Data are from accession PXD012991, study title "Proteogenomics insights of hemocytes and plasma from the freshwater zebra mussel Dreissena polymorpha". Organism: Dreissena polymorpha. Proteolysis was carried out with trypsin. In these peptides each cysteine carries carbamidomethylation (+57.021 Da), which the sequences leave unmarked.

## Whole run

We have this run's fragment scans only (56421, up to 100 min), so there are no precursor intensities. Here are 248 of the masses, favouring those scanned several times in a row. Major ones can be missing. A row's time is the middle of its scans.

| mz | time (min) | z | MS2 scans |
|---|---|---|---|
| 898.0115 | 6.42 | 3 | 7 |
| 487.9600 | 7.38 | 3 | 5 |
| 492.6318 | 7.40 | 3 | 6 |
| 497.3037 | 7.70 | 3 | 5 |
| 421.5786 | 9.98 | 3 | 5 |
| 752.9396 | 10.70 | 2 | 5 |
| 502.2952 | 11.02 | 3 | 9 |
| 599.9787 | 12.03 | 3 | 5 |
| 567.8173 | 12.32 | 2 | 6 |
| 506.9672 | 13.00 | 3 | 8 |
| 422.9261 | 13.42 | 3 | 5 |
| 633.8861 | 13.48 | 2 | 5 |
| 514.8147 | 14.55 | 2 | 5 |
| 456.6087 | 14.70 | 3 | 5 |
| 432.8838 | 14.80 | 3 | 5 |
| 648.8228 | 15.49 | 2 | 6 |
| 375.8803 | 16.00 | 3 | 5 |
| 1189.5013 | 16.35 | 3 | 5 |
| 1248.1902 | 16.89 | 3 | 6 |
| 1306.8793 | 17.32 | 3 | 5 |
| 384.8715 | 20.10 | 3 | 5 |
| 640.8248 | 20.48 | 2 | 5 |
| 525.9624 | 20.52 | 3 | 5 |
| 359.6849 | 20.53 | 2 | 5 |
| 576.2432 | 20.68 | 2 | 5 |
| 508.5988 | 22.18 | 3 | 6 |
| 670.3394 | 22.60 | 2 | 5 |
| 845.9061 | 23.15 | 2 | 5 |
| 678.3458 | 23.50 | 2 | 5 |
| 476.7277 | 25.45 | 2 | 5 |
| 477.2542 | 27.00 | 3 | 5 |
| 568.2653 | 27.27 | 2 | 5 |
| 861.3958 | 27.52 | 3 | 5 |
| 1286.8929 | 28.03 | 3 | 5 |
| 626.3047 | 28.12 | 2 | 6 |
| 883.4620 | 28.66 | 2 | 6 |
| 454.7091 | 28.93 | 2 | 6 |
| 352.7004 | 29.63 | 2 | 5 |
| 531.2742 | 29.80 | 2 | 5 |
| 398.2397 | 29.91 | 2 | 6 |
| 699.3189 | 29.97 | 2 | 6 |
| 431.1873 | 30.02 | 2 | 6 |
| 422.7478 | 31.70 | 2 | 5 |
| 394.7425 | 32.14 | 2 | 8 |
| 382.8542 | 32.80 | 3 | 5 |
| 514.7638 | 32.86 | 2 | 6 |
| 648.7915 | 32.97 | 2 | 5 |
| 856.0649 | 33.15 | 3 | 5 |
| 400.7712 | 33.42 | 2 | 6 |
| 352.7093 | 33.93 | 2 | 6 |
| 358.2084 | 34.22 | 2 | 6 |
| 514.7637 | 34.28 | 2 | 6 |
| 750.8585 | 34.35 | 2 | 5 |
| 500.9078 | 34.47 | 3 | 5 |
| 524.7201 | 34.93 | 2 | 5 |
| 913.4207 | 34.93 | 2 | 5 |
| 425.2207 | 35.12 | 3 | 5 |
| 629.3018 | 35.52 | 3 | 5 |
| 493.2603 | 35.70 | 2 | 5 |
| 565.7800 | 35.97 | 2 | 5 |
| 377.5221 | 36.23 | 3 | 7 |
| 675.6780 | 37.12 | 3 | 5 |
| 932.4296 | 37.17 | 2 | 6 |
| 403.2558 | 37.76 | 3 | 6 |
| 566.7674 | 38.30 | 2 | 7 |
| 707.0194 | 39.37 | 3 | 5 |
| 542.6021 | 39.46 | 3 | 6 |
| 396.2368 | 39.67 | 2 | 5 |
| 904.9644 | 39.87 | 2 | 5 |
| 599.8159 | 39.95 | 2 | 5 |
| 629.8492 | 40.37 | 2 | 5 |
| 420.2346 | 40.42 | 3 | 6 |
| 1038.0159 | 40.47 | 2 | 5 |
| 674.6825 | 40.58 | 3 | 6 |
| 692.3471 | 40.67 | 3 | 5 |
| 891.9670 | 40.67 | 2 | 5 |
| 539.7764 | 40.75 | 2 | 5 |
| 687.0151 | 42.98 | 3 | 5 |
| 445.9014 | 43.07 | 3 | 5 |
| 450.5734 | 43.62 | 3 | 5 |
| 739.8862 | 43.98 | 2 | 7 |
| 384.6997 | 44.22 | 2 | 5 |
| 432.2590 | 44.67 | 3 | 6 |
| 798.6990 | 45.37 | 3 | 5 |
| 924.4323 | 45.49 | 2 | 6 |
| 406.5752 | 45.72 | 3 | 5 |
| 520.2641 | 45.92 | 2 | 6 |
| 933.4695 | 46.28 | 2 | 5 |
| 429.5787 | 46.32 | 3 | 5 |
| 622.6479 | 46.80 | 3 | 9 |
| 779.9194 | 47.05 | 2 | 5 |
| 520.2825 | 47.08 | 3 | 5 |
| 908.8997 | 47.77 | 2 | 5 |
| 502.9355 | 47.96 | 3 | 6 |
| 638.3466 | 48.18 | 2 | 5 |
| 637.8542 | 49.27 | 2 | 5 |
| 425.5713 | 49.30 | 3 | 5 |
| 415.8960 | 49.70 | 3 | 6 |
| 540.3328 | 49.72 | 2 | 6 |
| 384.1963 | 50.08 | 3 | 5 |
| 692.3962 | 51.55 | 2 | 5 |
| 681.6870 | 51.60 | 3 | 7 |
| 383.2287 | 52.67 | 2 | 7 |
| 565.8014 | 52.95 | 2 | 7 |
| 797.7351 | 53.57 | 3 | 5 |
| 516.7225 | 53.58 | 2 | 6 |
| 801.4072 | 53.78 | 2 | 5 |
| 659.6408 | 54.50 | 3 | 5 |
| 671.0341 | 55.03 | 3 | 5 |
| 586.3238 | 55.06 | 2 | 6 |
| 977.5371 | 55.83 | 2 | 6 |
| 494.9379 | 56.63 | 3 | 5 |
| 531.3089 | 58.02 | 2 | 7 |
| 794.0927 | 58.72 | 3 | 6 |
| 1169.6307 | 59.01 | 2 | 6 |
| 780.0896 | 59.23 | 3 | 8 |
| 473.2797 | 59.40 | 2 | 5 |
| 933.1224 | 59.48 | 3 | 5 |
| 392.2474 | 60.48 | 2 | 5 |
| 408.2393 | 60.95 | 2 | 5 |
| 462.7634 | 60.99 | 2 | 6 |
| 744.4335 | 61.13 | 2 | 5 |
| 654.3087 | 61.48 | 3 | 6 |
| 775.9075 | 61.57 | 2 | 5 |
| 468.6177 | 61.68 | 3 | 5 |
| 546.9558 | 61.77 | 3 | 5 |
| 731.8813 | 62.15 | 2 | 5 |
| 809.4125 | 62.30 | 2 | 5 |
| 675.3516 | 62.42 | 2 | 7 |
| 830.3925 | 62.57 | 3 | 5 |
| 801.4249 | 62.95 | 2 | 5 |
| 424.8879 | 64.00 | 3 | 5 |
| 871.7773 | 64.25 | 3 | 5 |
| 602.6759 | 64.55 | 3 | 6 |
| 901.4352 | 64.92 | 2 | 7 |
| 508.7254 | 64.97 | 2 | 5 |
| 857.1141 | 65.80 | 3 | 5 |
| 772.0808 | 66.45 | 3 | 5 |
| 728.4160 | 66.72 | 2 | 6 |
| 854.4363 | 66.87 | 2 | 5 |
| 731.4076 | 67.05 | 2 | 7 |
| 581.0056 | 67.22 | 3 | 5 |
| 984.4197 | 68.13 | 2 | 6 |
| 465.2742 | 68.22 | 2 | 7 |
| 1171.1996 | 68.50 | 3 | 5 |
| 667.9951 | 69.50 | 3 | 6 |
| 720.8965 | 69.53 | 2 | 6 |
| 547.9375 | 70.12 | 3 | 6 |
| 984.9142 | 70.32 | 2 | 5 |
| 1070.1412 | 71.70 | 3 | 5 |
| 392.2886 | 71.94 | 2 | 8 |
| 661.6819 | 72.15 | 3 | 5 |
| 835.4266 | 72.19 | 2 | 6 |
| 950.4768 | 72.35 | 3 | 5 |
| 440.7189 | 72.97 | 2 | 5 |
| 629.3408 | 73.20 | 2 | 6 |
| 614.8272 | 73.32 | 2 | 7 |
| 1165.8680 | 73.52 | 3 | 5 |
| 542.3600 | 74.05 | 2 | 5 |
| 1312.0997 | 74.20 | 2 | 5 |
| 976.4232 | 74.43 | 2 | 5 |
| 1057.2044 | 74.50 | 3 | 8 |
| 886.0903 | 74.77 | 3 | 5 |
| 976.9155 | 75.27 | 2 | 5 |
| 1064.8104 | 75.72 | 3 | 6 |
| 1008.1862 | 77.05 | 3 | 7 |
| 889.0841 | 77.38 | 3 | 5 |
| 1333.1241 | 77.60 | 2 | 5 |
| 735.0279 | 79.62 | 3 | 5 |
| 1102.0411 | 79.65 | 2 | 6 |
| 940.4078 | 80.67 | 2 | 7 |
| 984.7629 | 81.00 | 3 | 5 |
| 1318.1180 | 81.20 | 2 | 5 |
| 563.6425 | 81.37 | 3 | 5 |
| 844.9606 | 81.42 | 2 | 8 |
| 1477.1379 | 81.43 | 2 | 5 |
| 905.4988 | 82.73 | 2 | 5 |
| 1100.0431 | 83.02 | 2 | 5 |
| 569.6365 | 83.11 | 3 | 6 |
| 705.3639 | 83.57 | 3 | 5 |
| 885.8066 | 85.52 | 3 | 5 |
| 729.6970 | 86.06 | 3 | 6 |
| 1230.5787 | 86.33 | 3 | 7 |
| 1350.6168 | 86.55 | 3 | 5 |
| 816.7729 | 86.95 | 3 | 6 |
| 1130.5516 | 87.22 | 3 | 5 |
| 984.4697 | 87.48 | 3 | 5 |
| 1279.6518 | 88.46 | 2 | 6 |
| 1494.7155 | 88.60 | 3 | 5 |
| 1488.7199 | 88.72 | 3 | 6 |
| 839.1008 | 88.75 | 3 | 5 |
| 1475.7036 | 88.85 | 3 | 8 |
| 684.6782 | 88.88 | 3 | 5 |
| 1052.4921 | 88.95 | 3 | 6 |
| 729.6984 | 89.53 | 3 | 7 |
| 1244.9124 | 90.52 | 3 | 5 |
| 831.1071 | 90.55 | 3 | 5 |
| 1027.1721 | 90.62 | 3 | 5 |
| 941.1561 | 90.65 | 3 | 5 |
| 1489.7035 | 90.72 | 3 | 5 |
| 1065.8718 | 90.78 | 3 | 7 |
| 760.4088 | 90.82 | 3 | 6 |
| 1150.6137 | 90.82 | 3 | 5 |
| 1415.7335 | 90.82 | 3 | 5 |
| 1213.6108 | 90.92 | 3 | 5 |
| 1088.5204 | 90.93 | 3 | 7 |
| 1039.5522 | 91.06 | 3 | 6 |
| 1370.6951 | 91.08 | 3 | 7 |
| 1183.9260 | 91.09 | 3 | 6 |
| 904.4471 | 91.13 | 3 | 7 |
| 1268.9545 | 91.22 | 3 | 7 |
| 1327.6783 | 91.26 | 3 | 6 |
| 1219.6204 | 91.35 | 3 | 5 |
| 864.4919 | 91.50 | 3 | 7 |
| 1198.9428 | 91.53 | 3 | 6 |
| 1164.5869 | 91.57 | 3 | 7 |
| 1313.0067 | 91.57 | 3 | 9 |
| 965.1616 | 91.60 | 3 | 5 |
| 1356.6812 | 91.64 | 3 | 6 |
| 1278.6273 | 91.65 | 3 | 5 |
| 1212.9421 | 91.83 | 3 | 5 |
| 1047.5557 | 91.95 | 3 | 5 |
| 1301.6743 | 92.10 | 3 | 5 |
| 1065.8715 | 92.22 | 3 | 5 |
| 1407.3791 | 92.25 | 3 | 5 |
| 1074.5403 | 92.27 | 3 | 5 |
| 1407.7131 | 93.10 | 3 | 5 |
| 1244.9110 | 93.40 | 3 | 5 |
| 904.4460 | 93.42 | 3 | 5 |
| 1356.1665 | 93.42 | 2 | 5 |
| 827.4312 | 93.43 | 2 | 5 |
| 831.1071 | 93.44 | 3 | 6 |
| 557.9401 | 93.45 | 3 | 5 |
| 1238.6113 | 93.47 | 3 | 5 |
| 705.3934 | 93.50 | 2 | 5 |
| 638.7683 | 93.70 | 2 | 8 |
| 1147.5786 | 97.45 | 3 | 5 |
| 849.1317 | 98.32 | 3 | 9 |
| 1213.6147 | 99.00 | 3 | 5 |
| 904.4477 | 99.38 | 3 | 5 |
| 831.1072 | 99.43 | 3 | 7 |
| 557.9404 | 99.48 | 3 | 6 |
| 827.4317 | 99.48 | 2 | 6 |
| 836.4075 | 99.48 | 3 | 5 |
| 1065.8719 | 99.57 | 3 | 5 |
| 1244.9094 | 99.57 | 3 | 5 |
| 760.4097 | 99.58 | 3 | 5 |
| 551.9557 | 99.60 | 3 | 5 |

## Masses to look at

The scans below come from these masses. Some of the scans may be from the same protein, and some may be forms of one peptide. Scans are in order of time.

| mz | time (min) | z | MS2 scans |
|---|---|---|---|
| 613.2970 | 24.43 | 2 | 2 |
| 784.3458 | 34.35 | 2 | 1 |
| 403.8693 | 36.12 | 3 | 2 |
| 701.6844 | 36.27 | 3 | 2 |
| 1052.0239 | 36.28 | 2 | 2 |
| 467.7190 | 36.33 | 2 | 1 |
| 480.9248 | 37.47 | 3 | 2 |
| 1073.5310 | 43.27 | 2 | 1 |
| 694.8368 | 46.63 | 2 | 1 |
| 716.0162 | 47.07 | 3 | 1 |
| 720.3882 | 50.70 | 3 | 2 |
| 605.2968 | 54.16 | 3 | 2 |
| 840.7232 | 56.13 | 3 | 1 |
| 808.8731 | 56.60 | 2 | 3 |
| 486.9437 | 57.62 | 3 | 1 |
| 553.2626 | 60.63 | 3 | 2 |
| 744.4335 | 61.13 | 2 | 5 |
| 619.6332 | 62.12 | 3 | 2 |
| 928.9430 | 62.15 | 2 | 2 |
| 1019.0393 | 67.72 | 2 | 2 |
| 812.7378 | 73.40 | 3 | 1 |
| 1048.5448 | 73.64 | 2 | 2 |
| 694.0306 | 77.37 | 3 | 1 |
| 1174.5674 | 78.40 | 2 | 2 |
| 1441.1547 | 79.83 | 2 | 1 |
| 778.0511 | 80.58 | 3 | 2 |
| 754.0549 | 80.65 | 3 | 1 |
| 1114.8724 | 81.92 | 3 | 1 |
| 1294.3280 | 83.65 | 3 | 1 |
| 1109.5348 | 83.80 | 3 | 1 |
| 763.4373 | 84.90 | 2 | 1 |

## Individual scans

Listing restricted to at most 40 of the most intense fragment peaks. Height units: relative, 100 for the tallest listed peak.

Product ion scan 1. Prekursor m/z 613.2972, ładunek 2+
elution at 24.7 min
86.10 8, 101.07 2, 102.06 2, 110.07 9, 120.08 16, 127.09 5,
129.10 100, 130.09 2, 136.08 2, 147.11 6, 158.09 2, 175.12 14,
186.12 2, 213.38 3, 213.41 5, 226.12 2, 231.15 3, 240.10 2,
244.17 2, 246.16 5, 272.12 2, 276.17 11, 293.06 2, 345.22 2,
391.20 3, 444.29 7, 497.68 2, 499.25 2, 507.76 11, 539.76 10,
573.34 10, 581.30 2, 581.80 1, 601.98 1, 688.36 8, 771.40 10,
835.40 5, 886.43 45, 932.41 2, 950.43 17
Peak annotations: 175.12 -> y1 +R | 246.16 -> y2 +A | 345.22 -> y3 +V | 444.29 -> y4 +V | 573.34 -> y5 +E | 688.36 -> y6 +D | 835.40 -> y7 +M(ox) | 950.43 -> y8 +D | 539.76 -> y9 2+ +K | 276.17 -> b2 +FK | 391.20 -> b3 +D | 158.09 -> y1-NH3 | 771.40 -> y7-CH4SO | 886.43 -> y8-CH4SO | 932.41 -> y8-H2O | 507.76 -> y9-CH4SO 2+ | 102.06 -> Imm-E | 120.08 -> Imm-F
Ranking:
- FKDM(ox)DEVVAR (firm, 99%)

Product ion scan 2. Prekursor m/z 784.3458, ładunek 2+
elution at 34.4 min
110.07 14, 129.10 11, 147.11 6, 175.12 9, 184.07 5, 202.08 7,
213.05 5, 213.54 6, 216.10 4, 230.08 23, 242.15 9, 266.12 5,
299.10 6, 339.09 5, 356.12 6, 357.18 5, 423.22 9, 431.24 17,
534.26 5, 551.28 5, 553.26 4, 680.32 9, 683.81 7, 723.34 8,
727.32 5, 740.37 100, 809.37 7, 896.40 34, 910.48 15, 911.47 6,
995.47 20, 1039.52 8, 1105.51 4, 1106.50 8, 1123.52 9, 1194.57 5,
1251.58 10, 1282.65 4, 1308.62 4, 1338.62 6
Peak annotations: 147.11 -> y1 +K | 423.22 -> y3 +FE | 551.28 -> y4 +Q | 680.32 -> y5 +E | 809.37 -> y6 +E | 896.40 -> y7 +S | 995.47 -> y8 +V | 1123.52 -> y9 +Q | 1194.57 -> y10 +A | 1251.58 -> y11 +G | 1338.62 -> y12 +S | 230.08 -> b2 +ND | 129.10 -> y1-H2O | 534.26 -> y4-NH3 | 1105.51 -> y9-H2O | 1106.50 -> y9-NH3 | 553.26 -> y9-H2O 2+ | 213.05 -> b2-NH3 | 299.10 -> b3-H2O | 356.12 -> b4-H2O | 202.08 -> a2 | 216.10 -> internal SGA
Ranking:
- NDSGAQVSEEQFEK (firm, 99%)

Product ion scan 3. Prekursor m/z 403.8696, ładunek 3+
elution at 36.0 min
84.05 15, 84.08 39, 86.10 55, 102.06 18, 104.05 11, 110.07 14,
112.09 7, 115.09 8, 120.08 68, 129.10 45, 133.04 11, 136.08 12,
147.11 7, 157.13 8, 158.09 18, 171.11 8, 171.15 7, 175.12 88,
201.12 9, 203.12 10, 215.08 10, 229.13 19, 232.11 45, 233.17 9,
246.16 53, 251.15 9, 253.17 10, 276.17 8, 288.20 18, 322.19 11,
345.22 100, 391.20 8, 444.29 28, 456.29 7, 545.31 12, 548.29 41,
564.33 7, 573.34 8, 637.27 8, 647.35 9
Against scan 1, the neutral mass is about 15.99 Da lighter. Recurring here: that scan's b2, b3, y1, y2, y3, y4 and y5.
Peak annotations: 175.12 -> y1 +R | 246.16 -> y2 +A | 345.22 -> y3 +V | 444.29 -> y4 +V | 573.34 -> y5 +E | 276.17 -> b2 +FK | 391.20 -> b3 +D | 637.27 -> b5 +MD | 158.09 -> y1-NH3 | 229.13 -> y2-NH3 | 171.11 -> internal VA | 84.05 -> Imm-E-H2O | 84.08 -> Imm-K-NH3 | 102.06 -> Imm-E | 104.05 -> Imm-M | 112.09 -> Imm-R-NH3 | 120.08 -> Imm-F
Ranking:
- FKDMDEVVAR (firm, 99%)

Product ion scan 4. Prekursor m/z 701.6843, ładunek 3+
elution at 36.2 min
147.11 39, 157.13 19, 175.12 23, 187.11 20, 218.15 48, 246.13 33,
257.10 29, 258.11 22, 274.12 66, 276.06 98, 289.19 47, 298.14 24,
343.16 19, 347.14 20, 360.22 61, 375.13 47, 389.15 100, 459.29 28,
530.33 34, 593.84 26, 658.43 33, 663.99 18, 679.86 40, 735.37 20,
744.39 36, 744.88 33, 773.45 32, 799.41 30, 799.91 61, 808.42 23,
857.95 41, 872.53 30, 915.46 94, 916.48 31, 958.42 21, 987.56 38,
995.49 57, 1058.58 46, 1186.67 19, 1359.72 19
Peak annotations: 147.11 -> y1 +K | 218.15 -> y2 +A | 289.19 -> y3 +A | 360.22 -> y4 +A | 459.29 -> y5 +V | 530.33 -> y6 +A | 658.43 -> y7 +K | 773.45 -> y8 +D | 1058.58 -> y11 +ADV | 1186.67 -> y12 +K | 593.84 -> y12 2+ | 679.86 -> y14 2+ +GD | 744.39 -> y15 2+ +E | 808.42 -> y16 2+ +Q | 857.95 -> y17 2+ +V | 915.46 -> y18 2+ +D | 995.49 -> y19 2+ +C | 663.99 -> y19 3+ | 274.12 -> b2 +IC | 389.15 -> b3 +D | 799.41 -> y16-H2O 2+ | 799.91 -> y16-NH3 2+ | 246.13 -> a2 | 258.11 -> internal QE | 276.06 -> internal CD | 343.16 -> internal DVQ | 375.13 -> internal CDV
Ranking:
- ICDVQEGDKADVDKAVAAAK (firm, 99%)

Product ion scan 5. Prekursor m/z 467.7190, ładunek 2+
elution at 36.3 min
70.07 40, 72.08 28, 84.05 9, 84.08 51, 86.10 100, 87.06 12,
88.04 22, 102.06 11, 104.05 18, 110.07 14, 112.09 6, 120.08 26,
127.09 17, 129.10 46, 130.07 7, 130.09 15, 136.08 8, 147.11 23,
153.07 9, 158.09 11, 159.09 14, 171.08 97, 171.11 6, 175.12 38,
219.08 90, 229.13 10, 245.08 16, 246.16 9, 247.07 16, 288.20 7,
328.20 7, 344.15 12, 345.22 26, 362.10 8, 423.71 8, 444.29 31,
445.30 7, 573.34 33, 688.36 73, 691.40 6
Against scan 3, this peptide measures about 275.16 Da lighter. Shared peaks include that scan's y1, y2, y3, y4 and y5. Shifted by that mass: scan 3's b5 to 362.10 (b3 here).
Peak annotations: 175.12 -> y1 +R | 246.16 -> y2 +A | 345.22 -> y3 +V | 444.29 -> y4 +V | 573.34 -> y5 +E | 688.36 -> y6 +D | 247.07 -> b2 +DM | 362.10 -> b3 +D | 158.09 -> y1-NH3 | 229.13 -> y2-NH3 | 328.20 -> y3-NH3 | 88.04 -> a1 | 219.08 -> a2 | 171.11 -> internal VA | 245.08 -> internal DE | 344.15 -> internal DEV | 72.08 -> Imm-V | 84.05 -> Imm-E-H2O | 102.06 -> Imm-E | 104.05 -> Imm-M | 112.09 -> Imm-R-NH3
Ranking:
- DMDEVVAR (firm, 99%)

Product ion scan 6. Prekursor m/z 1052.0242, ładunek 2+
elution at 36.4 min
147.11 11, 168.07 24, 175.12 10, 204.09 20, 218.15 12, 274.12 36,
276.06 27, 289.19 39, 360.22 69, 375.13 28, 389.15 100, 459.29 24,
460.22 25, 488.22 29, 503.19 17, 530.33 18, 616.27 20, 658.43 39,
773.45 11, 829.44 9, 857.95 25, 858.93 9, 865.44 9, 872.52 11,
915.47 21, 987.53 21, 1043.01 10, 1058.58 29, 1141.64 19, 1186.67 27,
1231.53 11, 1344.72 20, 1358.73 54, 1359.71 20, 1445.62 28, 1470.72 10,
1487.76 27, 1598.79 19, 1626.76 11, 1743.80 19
Same neutral mass as scan 4, in a different charge state and at about the same time. The peaks in common include scan 4's y5, y6, y7, y8, y11, y12, y17 2+ and y18 2+.
Peak annotations: 147.11 -> y1 +K | 218.15 -> y2 +A | 289.19 -> y3 +A | 360.22 -> y4 +A | 459.29 -> y5 +V | 530.33 -> y6 +A | 658.43 -> y7 +K | 773.45 -> y8 +D | 872.52 -> y9 +V | 987.53 -> y10 +D | 1058.58 -> y11 +A | 1186.67 -> y12 +K | 1358.73 -> y14 +GD | 1487.76 -> y15 +E | 857.95 -> y17 2+ +VQ | 915.47 -> y18 2+ +D | 274.12 -> b2 +IC | 389.15 -> b3 +D | 488.22 -> b4 +V | 616.27 -> b5 +Q | 1231.53 -> b11 | 1445.62 -> b13 +VD | 1743.80 -> b16 +KAV | 1470.72 -> y15-NH3 | 1598.79 -> y16-NH3 | 1626.76 -> b15-H2O | 460.22 -> a4 | 1043.01 -> precursor-H2O 2+ | 276.06 -> internal CD | 375.13 -> internal CDV | 503.19 -> internal CDVQ
Ranking:
- ICDVQEGDKADVDKAVAAAK (firm, 99%)

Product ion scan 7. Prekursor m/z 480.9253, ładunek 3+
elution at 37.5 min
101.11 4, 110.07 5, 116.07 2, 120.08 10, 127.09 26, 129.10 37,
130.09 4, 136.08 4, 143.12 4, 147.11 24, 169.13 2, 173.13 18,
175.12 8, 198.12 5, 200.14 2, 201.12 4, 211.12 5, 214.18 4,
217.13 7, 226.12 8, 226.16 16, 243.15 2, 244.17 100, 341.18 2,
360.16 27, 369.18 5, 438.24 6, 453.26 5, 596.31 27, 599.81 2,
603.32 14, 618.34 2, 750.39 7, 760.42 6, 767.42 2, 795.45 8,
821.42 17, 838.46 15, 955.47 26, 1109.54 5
Peak annotations: 147.11 -> y1 +K | 244.17 -> y2 +P | 603.32 -> y5 +PFD | 599.81 -> y11 2+ | 243.15 -> b2 +AK(carb) | 838.46 -> b8 | 129.10 -> y1-H2O | 130.09 -> y1-NH3 | 226.16 -> y2-H2O | 341.18 -> y3-H2O | 226.12 -> b2-NH3 | 453.26 -> b4-NH3 | 821.42 -> b8-NH3 | 360.16 -> internal DPF | 369.18 -> internal PVGD | 101.11 -> Imm-K | 120.08 -> Imm-F
Ranking:
- AK(carb)ARPVGDPFDPK (speculative, 30%)
- (carb)-AKARPVGDPFDPK (speculative, 10%)

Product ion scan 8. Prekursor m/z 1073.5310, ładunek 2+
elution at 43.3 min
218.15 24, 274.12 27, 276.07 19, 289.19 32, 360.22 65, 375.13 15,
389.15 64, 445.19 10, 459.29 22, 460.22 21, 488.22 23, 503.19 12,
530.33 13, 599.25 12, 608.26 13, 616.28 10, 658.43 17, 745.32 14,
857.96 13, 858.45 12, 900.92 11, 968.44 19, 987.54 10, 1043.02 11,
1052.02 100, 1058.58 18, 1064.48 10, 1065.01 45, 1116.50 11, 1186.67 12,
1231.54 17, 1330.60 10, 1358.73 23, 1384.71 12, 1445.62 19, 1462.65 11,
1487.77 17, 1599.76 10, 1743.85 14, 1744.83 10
Relative to scan 6, the neutral mass is about 43.01 Da heavier. Recurring here: that scan's b5, b11, b13, y2, y3, y4, y5 and y6.
Peak annotations: 218.15 -> y2 +AK | 289.19 -> y3 +A | 360.22 -> y4 +A | 459.29 -> y5 +V | 530.33 -> y6 +A | 274.12 -> b2 +IC | 389.15 -> b3 +D | 488.22 -> b4 +V | 616.28 -> b5 +Q | 745.32 -> b6 +E | 1116.50 -> b10 | 1231.54 -> b11 +D | 1330.60 -> b12 +V | 1445.62 -> b13 +D | 1384.71 -> y14-NH3 | 599.25 -> b5-NH3 | 460.22 -> a4 | 1065.01 -> precursor-NH3 2+ | 276.07 -> internal CD | 375.13 -> internal CDV | 503.19 -> internal CDVQ
Ranking:
- ICDVQEGDKADVDK(carb)AVAAAK (fair, 80%)

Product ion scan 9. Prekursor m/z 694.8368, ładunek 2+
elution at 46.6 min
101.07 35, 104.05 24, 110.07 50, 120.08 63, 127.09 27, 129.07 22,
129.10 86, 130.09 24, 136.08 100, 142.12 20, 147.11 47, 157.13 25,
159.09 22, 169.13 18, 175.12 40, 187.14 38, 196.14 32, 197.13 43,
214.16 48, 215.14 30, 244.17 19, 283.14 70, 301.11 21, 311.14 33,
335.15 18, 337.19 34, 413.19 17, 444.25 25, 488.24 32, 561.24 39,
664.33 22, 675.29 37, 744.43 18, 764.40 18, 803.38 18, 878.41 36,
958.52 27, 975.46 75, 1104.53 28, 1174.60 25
Peak annotations: 147.11 -> y1 +K | 764.40 -> y7 | 311.14 -> b2 +YF | 129.10 -> y1-H2O | 130.09 -> y1-NH3 | 283.14 -> a2 | 104.05 -> Imm-M | 120.08 -> Imm-F | 136.08 -> Imm-Y | 159.09 -> Imm-W
Ranking:
- YFAGWADKVM(ox)GK (good, 90%)

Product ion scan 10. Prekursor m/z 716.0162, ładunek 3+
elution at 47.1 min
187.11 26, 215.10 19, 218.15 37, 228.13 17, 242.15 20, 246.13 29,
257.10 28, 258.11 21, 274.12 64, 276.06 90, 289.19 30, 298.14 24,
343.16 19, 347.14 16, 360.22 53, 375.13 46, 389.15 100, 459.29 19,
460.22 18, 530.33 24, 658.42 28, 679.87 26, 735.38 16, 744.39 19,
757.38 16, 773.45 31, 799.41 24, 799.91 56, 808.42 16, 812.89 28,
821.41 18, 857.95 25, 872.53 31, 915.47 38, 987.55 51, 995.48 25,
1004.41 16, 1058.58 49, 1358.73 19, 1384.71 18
Peak annotations: no ion series assigned
Ranking: unidentified

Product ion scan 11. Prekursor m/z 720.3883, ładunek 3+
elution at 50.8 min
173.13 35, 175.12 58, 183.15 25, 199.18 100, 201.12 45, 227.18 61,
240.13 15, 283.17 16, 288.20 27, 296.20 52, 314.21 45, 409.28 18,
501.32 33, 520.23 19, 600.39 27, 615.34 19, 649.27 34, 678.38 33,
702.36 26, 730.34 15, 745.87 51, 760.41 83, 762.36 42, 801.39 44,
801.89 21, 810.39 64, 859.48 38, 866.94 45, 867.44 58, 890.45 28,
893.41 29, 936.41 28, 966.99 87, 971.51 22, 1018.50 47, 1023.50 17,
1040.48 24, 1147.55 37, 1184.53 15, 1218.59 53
Peak annotations: 175.12 -> y1 +R | 520.23 -> y5 | 649.27 -> y6 +E | 762.36 -> y7 +L | 890.45 -> y8 +K | 1018.50 -> y10 +GA | 1147.55 -> y11 +E | 1218.59 -> y12 +A | 702.36 -> y14 2+ +GK | 745.87 -> y15 2+ +S | 810.39 -> y16 2+ +E | 866.94 -> y17 2+ +I | 966.99 -> y19 2+ +SL | 227.18 -> b2 +IL | 314.21 -> b3 +S | 801.39 -> y16-H2O 2+ | 801.89 -> y16-NH3 2+ | 296.20 -> b3-H2O | 409.28 -> b4-H2O | 199.18 -> a2 | 173.13 -> internal LS-CO | 201.12 -> internal LS | 867.44 -> y17 2+ 13C
Ranking:
- ILSLIESGKAEGAKLECGGAR (firm, 99%)

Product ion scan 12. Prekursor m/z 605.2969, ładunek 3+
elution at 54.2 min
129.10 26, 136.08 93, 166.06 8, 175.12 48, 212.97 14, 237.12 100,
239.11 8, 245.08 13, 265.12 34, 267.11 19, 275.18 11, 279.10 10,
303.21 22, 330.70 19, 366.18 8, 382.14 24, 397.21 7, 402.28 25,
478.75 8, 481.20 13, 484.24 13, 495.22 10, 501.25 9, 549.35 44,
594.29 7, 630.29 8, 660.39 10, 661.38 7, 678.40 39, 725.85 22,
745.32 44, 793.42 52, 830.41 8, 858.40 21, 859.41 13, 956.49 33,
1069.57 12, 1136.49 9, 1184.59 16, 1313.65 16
Peak annotations: 175.12 -> y1 +R | 303.21 -> y2 +K | 402.28 -> y3 +V | 549.35 -> y4 +F | 275.18 -> y4 2+ | 678.40 -> y5 +E | 793.42 -> y6 +D | 397.21 -> y6 2+ | 956.49 -> y7 +Y | 478.75 -> y7 2+ | 1069.57 -> y8 +I | 1184.59 -> y9 +D | 725.85 -> y11 2+ +HE | 484.24 -> y11 3+ | 265.12 -> b2 +TY | 501.25 -> b4 +VH | 630.29 -> b5 +E | 745.32 -> b6 +D | 858.40 -> b7 +I | 1136.49 -> b9 +YD | 660.39 -> y5-H2O | 330.70 -> y5-H2O 2+ | 237.12 -> a2 | 830.41 -> a7 | 239.11 -> internal HE-CO | 245.08 -> internal ED | 267.11 -> internal HE | 279.10 -> internal YD | 366.18 -> internal VHE | 382.14 -> internal HED | 481.20 -> internal VHED | 495.22 -> internal HEDI | 136.08 -> Imm-Y
Ranking:
- TYVHEDIYDEFVKR (firm, 99%)

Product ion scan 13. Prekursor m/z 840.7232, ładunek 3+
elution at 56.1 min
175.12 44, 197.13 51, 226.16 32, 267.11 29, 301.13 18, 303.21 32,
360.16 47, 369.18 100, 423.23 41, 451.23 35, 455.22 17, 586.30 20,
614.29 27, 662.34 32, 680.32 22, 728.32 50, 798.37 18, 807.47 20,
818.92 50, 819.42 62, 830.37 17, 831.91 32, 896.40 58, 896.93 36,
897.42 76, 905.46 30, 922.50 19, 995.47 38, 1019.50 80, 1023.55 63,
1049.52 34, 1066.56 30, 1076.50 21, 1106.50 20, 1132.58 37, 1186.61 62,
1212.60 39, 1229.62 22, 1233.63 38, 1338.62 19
Compared with scan 2, this peptide measures about 952.47 Da heavier. The peaks in common include that scan's y5, y7, y8 and y12.
Peak annotations: 680.32 -> y5 | 896.40 -> y7 +SE | 995.47 -> y8 +V | 1338.62 -> y12 | 896.93 -> y16 2+ | 1076.50 -> y19 2+ +PFD | 197.13 -> b2 +PV | 369.18 -> b4 +GD | 728.32 -> b7 +PFD | 1106.50 -> y9-NH3 | 226.16 -> a3 | 360.16 -> internal DPF | 455.22 -> internal DPKN
Ranking:
- PVGDPFDPKNDSGAQVSEEQFEK (good, 90%)

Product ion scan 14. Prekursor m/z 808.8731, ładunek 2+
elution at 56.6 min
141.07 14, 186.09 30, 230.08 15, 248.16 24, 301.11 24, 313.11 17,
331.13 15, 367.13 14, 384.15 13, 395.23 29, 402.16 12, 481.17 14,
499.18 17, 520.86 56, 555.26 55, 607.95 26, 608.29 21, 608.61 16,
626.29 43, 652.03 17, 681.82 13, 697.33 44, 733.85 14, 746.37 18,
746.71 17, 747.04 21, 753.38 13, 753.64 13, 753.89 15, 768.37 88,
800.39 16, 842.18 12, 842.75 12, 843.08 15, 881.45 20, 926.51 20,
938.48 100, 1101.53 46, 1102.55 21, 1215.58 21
Peak annotations: 248.16 -> y2 +TK | 395.23 -> y3 +F | 555.26 -> y4 +C | 626.29 -> y5 +A | 697.33 -> y6 +A | 768.37 -> y7 +A | 881.45 -> y8 +L | 938.48 -> y9 +G | 1101.53 -> y10 +Y | 1215.58 -> y11 +N | 608.29 -> y11 2+ | 186.09 -> b2 +AN | 301.11 -> b3 +D | 402.16 -> b4 +T | 384.15 -> b4-H2O | 499.18 -> b5-NH3 | 230.08 -> internal ND | 313.11 -> internal NDT-H2O | 331.13 -> internal NDT
Ranking:
- ANDTNYGLAAACFTK (firm, 99%)

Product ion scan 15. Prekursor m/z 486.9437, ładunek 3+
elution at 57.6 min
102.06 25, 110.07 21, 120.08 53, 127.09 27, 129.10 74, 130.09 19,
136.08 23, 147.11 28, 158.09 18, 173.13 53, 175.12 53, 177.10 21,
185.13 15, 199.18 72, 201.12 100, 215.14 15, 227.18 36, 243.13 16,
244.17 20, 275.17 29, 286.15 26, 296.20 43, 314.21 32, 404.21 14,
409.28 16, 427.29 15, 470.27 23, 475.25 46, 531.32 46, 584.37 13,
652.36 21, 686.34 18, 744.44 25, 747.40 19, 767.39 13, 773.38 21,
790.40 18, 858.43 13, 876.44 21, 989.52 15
Peak annotations: 147.11 -> y1 +K | 275.17 -> y3 +GA | 404.21 -> y4 +E | 475.25 -> y5 +A | 790.40 -> y8 +SGK(carb) | 227.18 -> b2 +IL | 314.21 -> b3 +S | 427.29 -> b4 +L | 129.10 -> y1-H2O | 130.09 -> y1-NH3 | 201.12 -> y2-NH3 | 686.34 -> y7-NH3 | 773.38 -> y8-NH3 | 296.20 -> b3-H2O | 409.28 -> b4-H2O | 199.18 -> a2 | 215.14 -> internal IE-CO | 243.13 -> internal IE | 102.06 -> Imm-E
Ranking:
- ILSLIESGK(carb)AEGAK (good, 85%)

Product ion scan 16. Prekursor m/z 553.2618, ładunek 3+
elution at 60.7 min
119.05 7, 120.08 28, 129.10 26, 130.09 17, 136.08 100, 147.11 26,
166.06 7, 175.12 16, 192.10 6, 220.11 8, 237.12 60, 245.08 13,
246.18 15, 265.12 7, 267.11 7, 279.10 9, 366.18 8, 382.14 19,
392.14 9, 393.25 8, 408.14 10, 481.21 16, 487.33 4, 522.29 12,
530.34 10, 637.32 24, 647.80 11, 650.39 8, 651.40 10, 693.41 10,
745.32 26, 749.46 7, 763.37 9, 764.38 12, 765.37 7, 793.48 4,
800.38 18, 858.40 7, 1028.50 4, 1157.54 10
Relative to scan 12, the neutral mass is about 156.11 Da lighter. Recurring here: scan 12's b2, b6 and b7. Moved by the same mass: scan 12's y2 to 147.11 (y1 here), y3 to 246.18 (y2 here), y4 to 393.25 (y3 here), y5 to 522.29 (y4 here), y6 to 637.32 (y5 here).
Peak annotations: 147.11 -> y1 +K | 246.18 -> y2 +V | 393.25 -> y3 +F | 522.29 -> y4 +E | 637.32 -> y5 +D | 800.38 -> y6 +Y | 1028.50 -> y8 +DI | 1157.54 -> y9 +E | 647.80 -> y10 2+ +H | 265.12 -> b2 +TY | 745.32 -> b6 | 858.40 -> b7 +I | 129.10 -> y1-H2O | 130.09 -> y1-NH3 | 237.12 -> a2 | 245.08 -> internal ED | 267.11 -> internal HE | 279.10 -> internal YD | 366.18 -> internal VHE | 382.14 -> internal HED | 392.14 -> internal DEF | 408.14 -> internal YDE | 481.21 -> internal VHED | 120.08 -> Imm-F | 136.08 -> Imm-Y
Ranking:
- TYVHEDIYDEFVK (firm, 99%)

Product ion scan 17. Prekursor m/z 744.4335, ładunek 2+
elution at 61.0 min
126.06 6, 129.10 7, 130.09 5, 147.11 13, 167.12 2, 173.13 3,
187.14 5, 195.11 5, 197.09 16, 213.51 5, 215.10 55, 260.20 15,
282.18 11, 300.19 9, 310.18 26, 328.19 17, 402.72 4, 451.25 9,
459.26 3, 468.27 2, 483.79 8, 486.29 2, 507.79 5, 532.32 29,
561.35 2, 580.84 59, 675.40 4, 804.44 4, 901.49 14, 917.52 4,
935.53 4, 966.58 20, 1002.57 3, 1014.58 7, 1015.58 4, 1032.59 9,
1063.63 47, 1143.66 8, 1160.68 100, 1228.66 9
Peak annotations: 147.11 -> y1 +K | 260.20 -> y2 +I | 486.29 -> y4 +PE | 966.58 -> y8 | 483.79 -> y8 2+ | 1063.63 -> y9 +P | 532.32 -> y9 2+ | 1160.68 -> y10 +P | 580.84 -> y10 2+ | 215.10 -> b2 +(ac)-AT | 328.19 -> b3 +L | 1002.57 -> b9 | 1228.66 -> b11 +PE | 129.10 -> y1-H2O | 130.09 -> y1-NH3 | 1143.66 -> y10-NH3 | 197.09 -> b2-H2O | 310.18 -> b3-H2O | 300.19 -> a3 | 167.12 -> internal PP-CO | 195.11 -> internal PP | 561.35 -> internal PPPIR | 675.40 -> internal PPPIRN
Ranking:
- (ac)-ATLPPPIRNPEIK (firm, 99%)

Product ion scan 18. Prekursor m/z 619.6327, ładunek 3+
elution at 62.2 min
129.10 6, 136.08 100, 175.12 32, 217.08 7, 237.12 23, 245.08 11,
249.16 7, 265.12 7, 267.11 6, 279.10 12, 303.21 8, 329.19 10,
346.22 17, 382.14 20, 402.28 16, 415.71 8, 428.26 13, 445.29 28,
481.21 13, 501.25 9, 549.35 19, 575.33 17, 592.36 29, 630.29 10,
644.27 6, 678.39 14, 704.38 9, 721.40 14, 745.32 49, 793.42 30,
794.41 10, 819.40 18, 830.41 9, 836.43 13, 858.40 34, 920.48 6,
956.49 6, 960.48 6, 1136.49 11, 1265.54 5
Relative to scan 12, the neutral mass is about 43.01 Da heavier. The peaks in common include scan 12's b2, b4, b5, b6, b7, b9 and y1. Shifted by that mass: scan 12's y2 to 346.22, y3 to 445.29, y4 to 592.36, y5 to 721.40, y6 to 836.43.
Peak annotations: 175.12 -> y1 +R | 346.22 -> y2 +K(carb) | 445.29 -> y3 +V | 592.36 -> y4 +F | 721.40 -> y5 +E | 836.43 -> y6 +D | 265.12 -> b2 +TY | 501.25 -> b4 +VH | 630.29 -> b5 +E | 745.32 -> b6 +D | 858.40 -> b7 +I | 1136.49 -> b9 +YD | 1265.54 -> b10 +E | 329.19 -> y2-NH3 | 428.26 -> y3-NH3 | 575.33 -> y4-NH3 | 704.38 -> y5-NH3 | 819.40 -> y6-NH3 | 237.12 -> a2 | 830.41 -> a7 | 217.08 -> internal ED-CO | 245.08 -> internal ED | 267.11 -> internal HE | 279.10 -> internal YD | 382.14 -> internal HED | 481.21 -> internal VHED | 136.08 -> Imm-Y
Ranking:
- TYVHEDIYDEFVK(carb)R (good, 90%)

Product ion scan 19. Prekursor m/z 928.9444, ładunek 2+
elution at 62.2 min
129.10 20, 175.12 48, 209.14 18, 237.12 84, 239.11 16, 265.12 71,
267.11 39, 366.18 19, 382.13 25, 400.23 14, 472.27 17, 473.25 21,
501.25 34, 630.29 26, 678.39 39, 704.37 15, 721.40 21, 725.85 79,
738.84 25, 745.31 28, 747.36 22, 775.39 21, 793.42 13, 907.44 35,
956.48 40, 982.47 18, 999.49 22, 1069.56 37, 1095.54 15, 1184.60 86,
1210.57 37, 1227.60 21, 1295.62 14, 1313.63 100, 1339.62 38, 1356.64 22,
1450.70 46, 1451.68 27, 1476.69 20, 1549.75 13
Peak annotations: 175.12 -> y1 +R | 678.39 -> y5 | 793.42 -> y6 +D | 956.48 -> y7 +Y | 1069.56 -> y8 +I | 1184.60 -> y9 +D | 1313.63 -> y10 +E | 1450.70 -> y11 +H | 725.85 -> y11 2+ | 1549.75 -> y12 +V | 775.39 -> y12 2+ | 1295.62 -> y10-H2O | 239.11 -> internal HE-CO | 267.11 -> internal HE | 366.18 -> internal VHE | 382.13 -> internal HED
Ranking:
- (carb)-TYVHEDIYDEFVKR (tentative, 50%)

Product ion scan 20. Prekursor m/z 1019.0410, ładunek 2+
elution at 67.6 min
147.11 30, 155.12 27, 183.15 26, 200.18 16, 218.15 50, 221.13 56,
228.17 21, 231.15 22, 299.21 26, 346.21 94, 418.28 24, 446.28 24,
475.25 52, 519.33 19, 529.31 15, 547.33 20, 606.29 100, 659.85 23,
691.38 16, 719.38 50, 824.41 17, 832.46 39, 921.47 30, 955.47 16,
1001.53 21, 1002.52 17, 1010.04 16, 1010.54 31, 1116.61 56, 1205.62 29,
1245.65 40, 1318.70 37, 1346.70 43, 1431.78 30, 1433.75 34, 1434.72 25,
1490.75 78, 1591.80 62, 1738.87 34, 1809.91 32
Peak annotations: 147.11 -> y1 +K | 218.15 -> y2 +A | 346.21 -> y4 +GA | 475.25 -> y5 +E | 606.29 -> y6 +M | 719.38 -> y7 +I | 832.46 -> y8 +L | 1116.61 -> y11 +VGQ | 1245.65 -> y12 +E | 1346.70 -> y13 +T | 1433.75 -> y14 +S | 1490.75 -> y15 +G | 1591.80 -> y16 +T | 1738.87 -> y17 +F | 1809.91 -> y18 +A | 228.17 -> b2 +KV | 299.21 -> b3 +A | 446.28 -> b4 +F | 547.33 -> b5 +T | 691.38 -> b7 +GS | 921.47 -> b9 +TE | 1205.62 -> b12 +VGQ | 1318.70 -> b13 +L | 659.85 -> b13 2+ | 1431.78 -> b14 +I | 529.31 -> b5-H2O | 1002.52 -> b10-H2O | 200.18 -> a2 | 418.28 -> a4 | 519.33 -> a5 | 1010.04 -> precursor-H2O 2+ | 1010.54 -> precursor-H2O 2+ 13C
Ranking:
- KVAFTGSTEVGQLIMEGAAK (firm, 99%)

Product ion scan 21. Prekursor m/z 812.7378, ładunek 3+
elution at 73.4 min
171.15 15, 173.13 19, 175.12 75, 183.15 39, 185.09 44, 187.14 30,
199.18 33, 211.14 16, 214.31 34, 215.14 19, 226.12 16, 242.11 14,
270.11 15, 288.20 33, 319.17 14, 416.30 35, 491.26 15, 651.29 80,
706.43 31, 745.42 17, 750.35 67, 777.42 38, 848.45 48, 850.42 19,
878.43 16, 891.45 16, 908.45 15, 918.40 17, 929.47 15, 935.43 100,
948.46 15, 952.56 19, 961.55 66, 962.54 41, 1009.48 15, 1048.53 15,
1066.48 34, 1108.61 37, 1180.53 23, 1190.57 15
Peak annotations: 175.12 -> y1 +R | 319.17 -> y3 +GS | 491.26 -> y5 +TA | 651.29 -> y6 +C | 750.35 -> y7 +V | 878.43 -> y8 +Q | 935.43 -> y9 +G | 1066.48 -> y10 +M | 1180.53 -> y11 +N | 777.42 -> b7 | 848.45 -> b8 +A | 961.55 -> b9 +L | 1108.61 -> b10 +F | 918.40 -> y9-NH3 | 171.15 -> a2
Ranking:
- VVELAHQALFFNMGQVCTAGSR selected as M+1 (firm, 99%)

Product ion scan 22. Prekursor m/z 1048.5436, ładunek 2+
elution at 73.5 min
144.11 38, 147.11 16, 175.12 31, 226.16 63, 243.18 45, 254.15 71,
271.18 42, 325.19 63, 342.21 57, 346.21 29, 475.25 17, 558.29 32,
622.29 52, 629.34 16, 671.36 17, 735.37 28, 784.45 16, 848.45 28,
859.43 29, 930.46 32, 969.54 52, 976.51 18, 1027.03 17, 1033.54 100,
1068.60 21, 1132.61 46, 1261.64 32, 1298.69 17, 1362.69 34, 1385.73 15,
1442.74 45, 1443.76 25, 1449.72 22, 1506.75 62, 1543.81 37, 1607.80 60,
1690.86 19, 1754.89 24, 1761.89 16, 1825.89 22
Relative to scan 20, this peptide measures about 59.01 Da heavier. The peaks in common include that scan's y1, y4 and y5.
Peak annotations: 147.11 -> y1 +K | 346.21 -> y4 +GAA | 475.25 -> y5 +E | 622.29 -> y6 +M(ox) | 735.37 -> y7 +I | 848.45 -> y8 +L | 976.51 -> y9 +Q | 1033.54 -> y10 +G | 1132.61 -> y11 +V | 1261.64 -> y12 +E | 1362.69 -> y13 +T | 1449.72 -> y14 +S | 1506.75 -> y15 +G | 1607.80 -> y16 +T | 1754.89 -> y17 +F | 1825.89 -> y18 +A | 271.18 -> b2 +K(carb)V | 342.21 -> b3 +A | 784.45 -> y8-CH4SO | 969.54 -> y10-CH4SO | 558.29 -> y11-NH3 2+ | 1298.69 -> y13-CH4SO | 1385.73 -> y14-CH4SO | 1442.74 -> y15-CH4SO | 1690.86 -> y17-CH4SO | 1761.89 -> y18-CH4SO | 254.15 -> b2-NH3 | 325.19 -> b3-NH3 | 629.34 -> b6-H2O | 144.11 -> a1 | 243.18 -> a2
Ranking:
- K(carb)VAFTGSTEVGQLIM(ox)EGAAK (fair, 75%)
- (carb)-KVAFTGSTEVGQLIM(ox)EGAAK (speculative, 15%)

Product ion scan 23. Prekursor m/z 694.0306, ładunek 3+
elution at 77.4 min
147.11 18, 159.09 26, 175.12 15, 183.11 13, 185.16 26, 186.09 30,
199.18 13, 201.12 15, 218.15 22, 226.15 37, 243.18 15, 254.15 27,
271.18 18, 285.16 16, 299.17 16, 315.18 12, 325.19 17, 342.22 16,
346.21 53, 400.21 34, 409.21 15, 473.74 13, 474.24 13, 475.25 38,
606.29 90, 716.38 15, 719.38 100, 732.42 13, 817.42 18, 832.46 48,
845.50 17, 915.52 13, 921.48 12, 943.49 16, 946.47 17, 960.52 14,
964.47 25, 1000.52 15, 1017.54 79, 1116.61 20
Peak annotations: 147.11 -> y1 +K | 218.15 -> y2 +A | 346.21 -> y4 +GA | 475.25 -> y5 +E | 606.29 -> y6 +M | 719.38 -> y7 +I | 832.46 -> y8 +L | 960.52 -> y9 +Q | 1017.54 -> y10 +G | 1116.61 -> y11 +V | 271.18 -> b2 +(carb)-KV | 342.22 -> b3 +A | 964.47 -> b9 | 201.12 -> y2-NH3 | 943.49 -> y9-NH3 | 1000.52 -> y10-NH3 | 254.15 -> b2-NH3 | 325.19 -> b3-NH3 | 716.38 -> b7-H2O | 817.42 -> b8-H2O | 409.21 -> b8-H2O 2+ | 946.47 -> b9-H2O | 473.74 -> b9-H2O 2+ | 243.18 -> a2 | 186.09 -> internal GQ | 285.16 -> internal VGQ | 299.17 -> internal GQL | 474.24 -> b9-H2O 2+ 13C
Ranking:
- (carb)-KVAFTGSTEVGQLIMEGAAK (tentative, 50%)
- K(carb)VAFTGSTEVGQLIMEGAAK (tentative, 40%)

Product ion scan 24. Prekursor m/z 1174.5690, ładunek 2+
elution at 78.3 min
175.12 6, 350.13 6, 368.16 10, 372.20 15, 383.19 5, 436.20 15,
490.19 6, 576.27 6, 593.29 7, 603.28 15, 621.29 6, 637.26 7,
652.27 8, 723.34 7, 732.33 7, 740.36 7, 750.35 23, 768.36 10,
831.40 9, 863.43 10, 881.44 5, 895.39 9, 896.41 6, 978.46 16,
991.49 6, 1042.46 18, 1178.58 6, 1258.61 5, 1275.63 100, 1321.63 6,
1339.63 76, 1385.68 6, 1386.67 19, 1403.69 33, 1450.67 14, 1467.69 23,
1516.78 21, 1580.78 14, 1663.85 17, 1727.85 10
Peak annotations: 175.12 -> y1 +R | 436.20 -> y3 +NM(ox) | 652.27 -> y5 +TD | 895.39 -> y8 +SGV | 1042.46 -> y9 +F | 1339.63 -> y12 +PTV | 1467.69 -> y13 +Q | 1580.78 -> y14 +I | 1727.85 -> y15 +F | 621.29 -> b6 | 768.36 -> b7 +F | 881.44 -> b8 +I | 372.20 -> y3-CH4SO | 831.40 -> y8-CH4SO | 978.46 -> y9-CH4SO | 1178.58 -> y11-CH4SO | 1275.63 -> y12-CH4SO | 1321.63 -> y12-H2O | 1403.69 -> y13-CH4SO | 1450.67 -> y13-NH3 | 1516.78 -> y14-CH4SO | 1663.85 -> y15-CH4SO | 383.19 -> b4-H2O | 603.28 -> b6-H2O | 750.35 -> b7-H2O | 863.43 -> b8-H2O | 991.49 -> b9-H2O | 593.29 -> a6 | 740.36 -> a7 | 350.13 -> internal EGY | 368.16 -> internal GYF
Ranking:
- LGTEGYFIQPTVFSGVTDNM(ox)R (good, 90%)

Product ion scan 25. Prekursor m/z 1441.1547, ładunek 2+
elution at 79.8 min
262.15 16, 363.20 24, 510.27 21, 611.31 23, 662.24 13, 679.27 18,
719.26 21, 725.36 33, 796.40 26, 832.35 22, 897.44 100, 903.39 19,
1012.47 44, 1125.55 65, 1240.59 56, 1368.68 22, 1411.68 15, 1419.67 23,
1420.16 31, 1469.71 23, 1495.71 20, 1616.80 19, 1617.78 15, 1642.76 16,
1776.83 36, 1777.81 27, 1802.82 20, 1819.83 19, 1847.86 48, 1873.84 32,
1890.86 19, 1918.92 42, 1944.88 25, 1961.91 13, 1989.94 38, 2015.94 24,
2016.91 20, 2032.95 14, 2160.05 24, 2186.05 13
Peak annotations: no ion series assigned
Ranking: unidentified

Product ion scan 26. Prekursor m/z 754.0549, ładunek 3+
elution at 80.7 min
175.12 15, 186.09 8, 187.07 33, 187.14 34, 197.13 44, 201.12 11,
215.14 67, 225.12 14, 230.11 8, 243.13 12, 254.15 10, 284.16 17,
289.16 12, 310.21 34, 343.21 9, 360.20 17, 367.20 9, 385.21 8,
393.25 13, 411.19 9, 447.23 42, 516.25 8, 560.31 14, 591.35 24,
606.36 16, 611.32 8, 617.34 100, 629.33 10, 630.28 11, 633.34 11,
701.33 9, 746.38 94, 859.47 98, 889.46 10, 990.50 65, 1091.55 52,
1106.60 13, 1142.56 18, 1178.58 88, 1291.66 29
Peak annotations: no ion series assigned
Ranking: no confident match

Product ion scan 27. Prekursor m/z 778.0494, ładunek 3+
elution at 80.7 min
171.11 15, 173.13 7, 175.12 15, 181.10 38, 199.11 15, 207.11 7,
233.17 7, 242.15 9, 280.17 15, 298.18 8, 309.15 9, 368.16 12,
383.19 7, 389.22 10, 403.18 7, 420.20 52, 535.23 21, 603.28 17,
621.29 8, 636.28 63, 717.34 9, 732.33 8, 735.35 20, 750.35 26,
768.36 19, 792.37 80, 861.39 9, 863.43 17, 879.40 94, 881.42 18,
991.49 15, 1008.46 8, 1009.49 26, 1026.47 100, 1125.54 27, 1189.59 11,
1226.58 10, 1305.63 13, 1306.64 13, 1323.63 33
Compared with scan 24, the neutral mass is about 16.00 Da lighter. The peaks in common include that scan's b6, b7 and y1. Moved by the same mass: scan 24's y3 to 420.20, y5 to 636.28, y8 to 879.40, y9 to 1026.47, y12 to 1323.63.
Peak annotations: 175.12 -> y1 +R | 420.20 -> y3 +NM | 535.23 -> y4 +D | 636.28 -> y5 +T | 735.35 -> y6 +V | 792.37 -> y7 +G | 879.40 -> y8 +S | 1026.47 -> y9 +F | 1125.54 -> y10 +V | 1226.58 -> y11 +T | 1323.63 -> y12 +P | 171.11 -> b2 +LG | 621.29 -> b6 | 768.36 -> b7 +F | 1009.49 -> b9 +IQ | 403.18 -> y3-NH3 | 717.34 -> y6-H2O | 861.39 -> y8-H2O | 1008.46 -> y9-H2O | 1305.63 -> y12-H2O | 383.19 -> b4-H2O | 603.28 -> b6-H2O | 750.35 -> b7-H2O | 863.43 -> b8-H2O | 991.49 -> b9-H2O | 1189.59 -> b11-H2O | 181.10 -> internal PT-H2O | 199.11 -> internal PT | 242.15 -> internal IQ | 280.17 -> internal PTV-H2O | 298.18 -> internal PTV | 368.16 -> internal GYF | 389.22 -> internal FIQ | 1306.64 -> y12-H2O 13C
Ranking:
- LGTEGYFIQPTVFSGVTDNMR (firm, 99%)

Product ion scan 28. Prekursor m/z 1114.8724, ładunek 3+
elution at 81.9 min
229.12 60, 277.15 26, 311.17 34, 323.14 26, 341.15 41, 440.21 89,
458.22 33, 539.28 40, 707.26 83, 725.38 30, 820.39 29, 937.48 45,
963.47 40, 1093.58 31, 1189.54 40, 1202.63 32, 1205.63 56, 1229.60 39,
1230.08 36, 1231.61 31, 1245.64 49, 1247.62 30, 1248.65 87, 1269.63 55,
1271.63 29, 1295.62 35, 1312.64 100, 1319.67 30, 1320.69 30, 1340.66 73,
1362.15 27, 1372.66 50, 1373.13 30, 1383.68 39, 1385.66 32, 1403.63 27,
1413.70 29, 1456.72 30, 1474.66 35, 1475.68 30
Peak annotations: no ion series assigned
Ranking: unknown

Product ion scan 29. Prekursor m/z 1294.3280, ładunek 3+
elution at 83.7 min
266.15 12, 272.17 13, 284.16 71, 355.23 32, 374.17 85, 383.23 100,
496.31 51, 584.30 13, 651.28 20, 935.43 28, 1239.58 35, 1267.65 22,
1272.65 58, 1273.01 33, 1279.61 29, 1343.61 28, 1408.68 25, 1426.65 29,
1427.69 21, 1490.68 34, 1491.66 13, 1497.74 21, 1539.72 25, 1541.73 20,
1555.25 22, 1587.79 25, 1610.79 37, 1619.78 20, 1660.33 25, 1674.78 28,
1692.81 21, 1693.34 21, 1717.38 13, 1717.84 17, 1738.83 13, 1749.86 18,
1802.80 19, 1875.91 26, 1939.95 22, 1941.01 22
Peak annotations: 651.28 -> y6 | 935.43 -> y9 +GQV | 1490.68 -> y13 | 1674.78 -> y15 +AL | 1802.80 -> y16 +Q | 284.16 -> b3 +SPV | 383.23 -> b4 +V | 496.31 -> b5 +I | 1426.65 -> y13-CH4SO | 1738.83 -> y16-CH4SO | 266.15 -> b3-H2O | 355.23 -> a4
Ranking:
- SPVVIFKDADLDKVVELAHQALFFNM(ox)GQVCTAGSR selected as M+2 (speculative, 30%)
- SPVVIFKDADLDKVVELAHQALFFN(deam)M(ox)GQVCTAGSR selected as M+1 (speculative, 20%)
- SPVVIFKDADLDKVVELAHQ(deam)ALFFNM(ox)GQVCTAGSR selected as M+1 (speculative, 10%)

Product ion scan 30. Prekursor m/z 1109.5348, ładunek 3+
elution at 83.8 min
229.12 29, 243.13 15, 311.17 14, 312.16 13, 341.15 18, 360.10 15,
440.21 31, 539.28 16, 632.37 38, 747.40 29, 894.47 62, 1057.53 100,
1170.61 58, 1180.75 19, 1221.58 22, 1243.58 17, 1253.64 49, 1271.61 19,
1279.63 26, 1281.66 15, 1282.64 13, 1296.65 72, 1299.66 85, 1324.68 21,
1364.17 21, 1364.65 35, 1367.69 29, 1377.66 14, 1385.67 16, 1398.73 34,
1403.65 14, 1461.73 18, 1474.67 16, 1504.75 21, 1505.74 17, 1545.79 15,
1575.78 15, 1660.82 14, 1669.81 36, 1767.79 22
Peak annotations: no ion series assigned
Ranking: unidentified

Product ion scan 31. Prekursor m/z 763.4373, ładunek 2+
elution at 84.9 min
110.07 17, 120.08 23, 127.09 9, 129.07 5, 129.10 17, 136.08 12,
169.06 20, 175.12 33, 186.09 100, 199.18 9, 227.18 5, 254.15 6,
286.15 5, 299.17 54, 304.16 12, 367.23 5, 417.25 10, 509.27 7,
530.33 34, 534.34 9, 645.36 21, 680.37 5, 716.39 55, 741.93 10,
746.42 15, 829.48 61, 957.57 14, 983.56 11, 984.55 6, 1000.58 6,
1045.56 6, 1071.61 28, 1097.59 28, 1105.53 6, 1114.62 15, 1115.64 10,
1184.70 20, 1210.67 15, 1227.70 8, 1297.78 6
Peak annotations: 175.12 -> y1 +R | 304.16 -> y2 +E | 417.25 -> y3 +I | 530.33 -> y4 +L | 645.36 -> y5 +D | 716.39 -> y6 +A | 829.48 -> y7 +L | 1000.58 -> y8 +K(carb) | 1114.62 -> y9 +N | 1227.70 -> y10 +L | 186.09 -> b2 +GQ | 299.17 -> b3 +L | 286.15 -> y2-H2O | 983.56 -> y8-NH3 | 1097.59 -> y9-NH3 | 1210.67 -> y10-NH3 | 169.06 -> b2-NH3 | 509.27 -> b5-NH3 | 680.37 -> b6-NH3 | 199.18 -> internal LL-CO | 227.18 -> internal LL
Ranking:
- GQLLNK(carb)LADLIER (good, 90%)

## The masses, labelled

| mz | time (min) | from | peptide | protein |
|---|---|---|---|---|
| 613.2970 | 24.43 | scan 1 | FKDM(ox)DEVVAR | a variant or close relative of Omega-crystallin (A0A9D4GGH5) |
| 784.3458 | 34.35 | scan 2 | NDSGAQVSEEQFEK | Omega-crystallin (A0A9D4GGH5) |
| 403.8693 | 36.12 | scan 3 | FKDMDEVVAR | a variant or close relative of Omega-crystallin (A0A9D4GGH5) |
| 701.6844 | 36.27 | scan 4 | ICDVQEGDKADVDKAVAAAK | Omega-crystallin (A0A9D4GGH5) |
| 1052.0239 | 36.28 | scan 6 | ICDVQEGDKADVDKAVAAAK | Omega-crystallin (A0A9D4GGH5) |
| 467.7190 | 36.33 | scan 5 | DMDEVVAR | a variant or close relative of Omega-crystallin (A0A9D4GGH5) |
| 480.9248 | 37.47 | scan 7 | AK(carb)ARPVGDPFDPK (only a guess) | Omega-crystallin (A0A9D4GGH5), if the peptide is right |
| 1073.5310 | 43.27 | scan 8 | ICDVQEGDKADVDK(carb)AVAAAK (uncertain) | Omega-crystallin (A0A9D4GGH5), if the peptide is right |
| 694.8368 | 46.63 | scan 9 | YFAGWADKVM(ox)GK | Omega-crystallin (A0A9D4GGH5) |
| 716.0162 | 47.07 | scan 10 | unknown | - |
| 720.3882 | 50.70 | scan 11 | ILSLIESGKAEGAKLECGGAR | Omega-crystallin (A0A9D4GGH5) |
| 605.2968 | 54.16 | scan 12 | TYVHEDIYDEFVKR | Omega-crystallin (A0A9D4GGH5) |
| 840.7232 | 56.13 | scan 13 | PVGDPFDPKNDSGAQVSEEQFEK | Omega-crystallin (A0A9D4GGH5) |
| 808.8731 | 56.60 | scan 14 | ANDTNYGLAAACFTK | Omega-crystallin (A0A9D4GGH5) |
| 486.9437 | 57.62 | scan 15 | ILSLIESGK(carb)AEGAK | Omega-crystallin (A0A9D4GGH5) |
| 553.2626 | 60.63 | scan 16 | TYVHEDIYDEFVK | Omega-crystallin (A0A9D4GGH5) |
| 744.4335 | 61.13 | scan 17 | (ac)-ATLPPPIRNPEIK | Omega-crystallin (A0A9D4GGH5) |
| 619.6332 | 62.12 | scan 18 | TYVHEDIYDEFVK(carb)R | Omega-crystallin (A0A9D4GGH5) |
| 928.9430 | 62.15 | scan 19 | (carb)-TYVHEDIYDEFVKR (only a guess) | Omega-crystallin (A0A9D4GGH5), if the peptide is right |
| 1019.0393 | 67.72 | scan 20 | KVAFTGSTEVGQLIMEGAAK | Omega-crystallin (A0A9D4GGH5) |
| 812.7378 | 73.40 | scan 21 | VVELAHQALFFNMGQVCTAGSR selected as M+1 | Omega-crystallin (A0A9D4GGH5) |
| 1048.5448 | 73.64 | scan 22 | K(carb)VAFTGSTEVGQLIM(ox)EGAAK (site uncertain) | Omega-crystallin (A0A9D4GGH5) |
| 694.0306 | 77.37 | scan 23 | (carb)-KVAFTGSTEVGQLIMEGAAK (site uncertain) | Omega-crystallin (A0A9D4GGH5) |
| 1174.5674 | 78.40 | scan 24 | LGTEGYFIQPTVFSGVTDNM(ox)R | Omega-crystallin (A0A9D4GGH5) |
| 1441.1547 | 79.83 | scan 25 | unknown | - |
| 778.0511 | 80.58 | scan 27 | LGTEGYFIQPTVFSGVTDNMR | Omega-crystallin (A0A9D4GGH5) |
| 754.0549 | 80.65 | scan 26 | unknown | - |
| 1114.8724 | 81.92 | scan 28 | unknown | - |
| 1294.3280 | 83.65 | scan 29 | SPVVIFKDADLDKVVELAHQALFFNM(ox)GQVCTAGSR selected as M+2 (only a guess) | Omega-crystallin (A0A9D4GGH5), if the peptide is right |
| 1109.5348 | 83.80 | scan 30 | unknown | - |
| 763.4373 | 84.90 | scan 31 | GQLLNK(carb)LADLIER | Omega-crystallin (A0A9D4GGH5) |

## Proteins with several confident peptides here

- Scans 1, 2, 3, 4, 5, 6, 9, 11, 12, 13, 14, 15, 16, 17, 18, 20, 21, 22, 23, 24, 27 and 31: 16 peptides of Omega-crystallin (DPMN_143512, A0A9D4GGH5) or of its close relatives. Scans 7, 8, 19 and 29 may belong here too.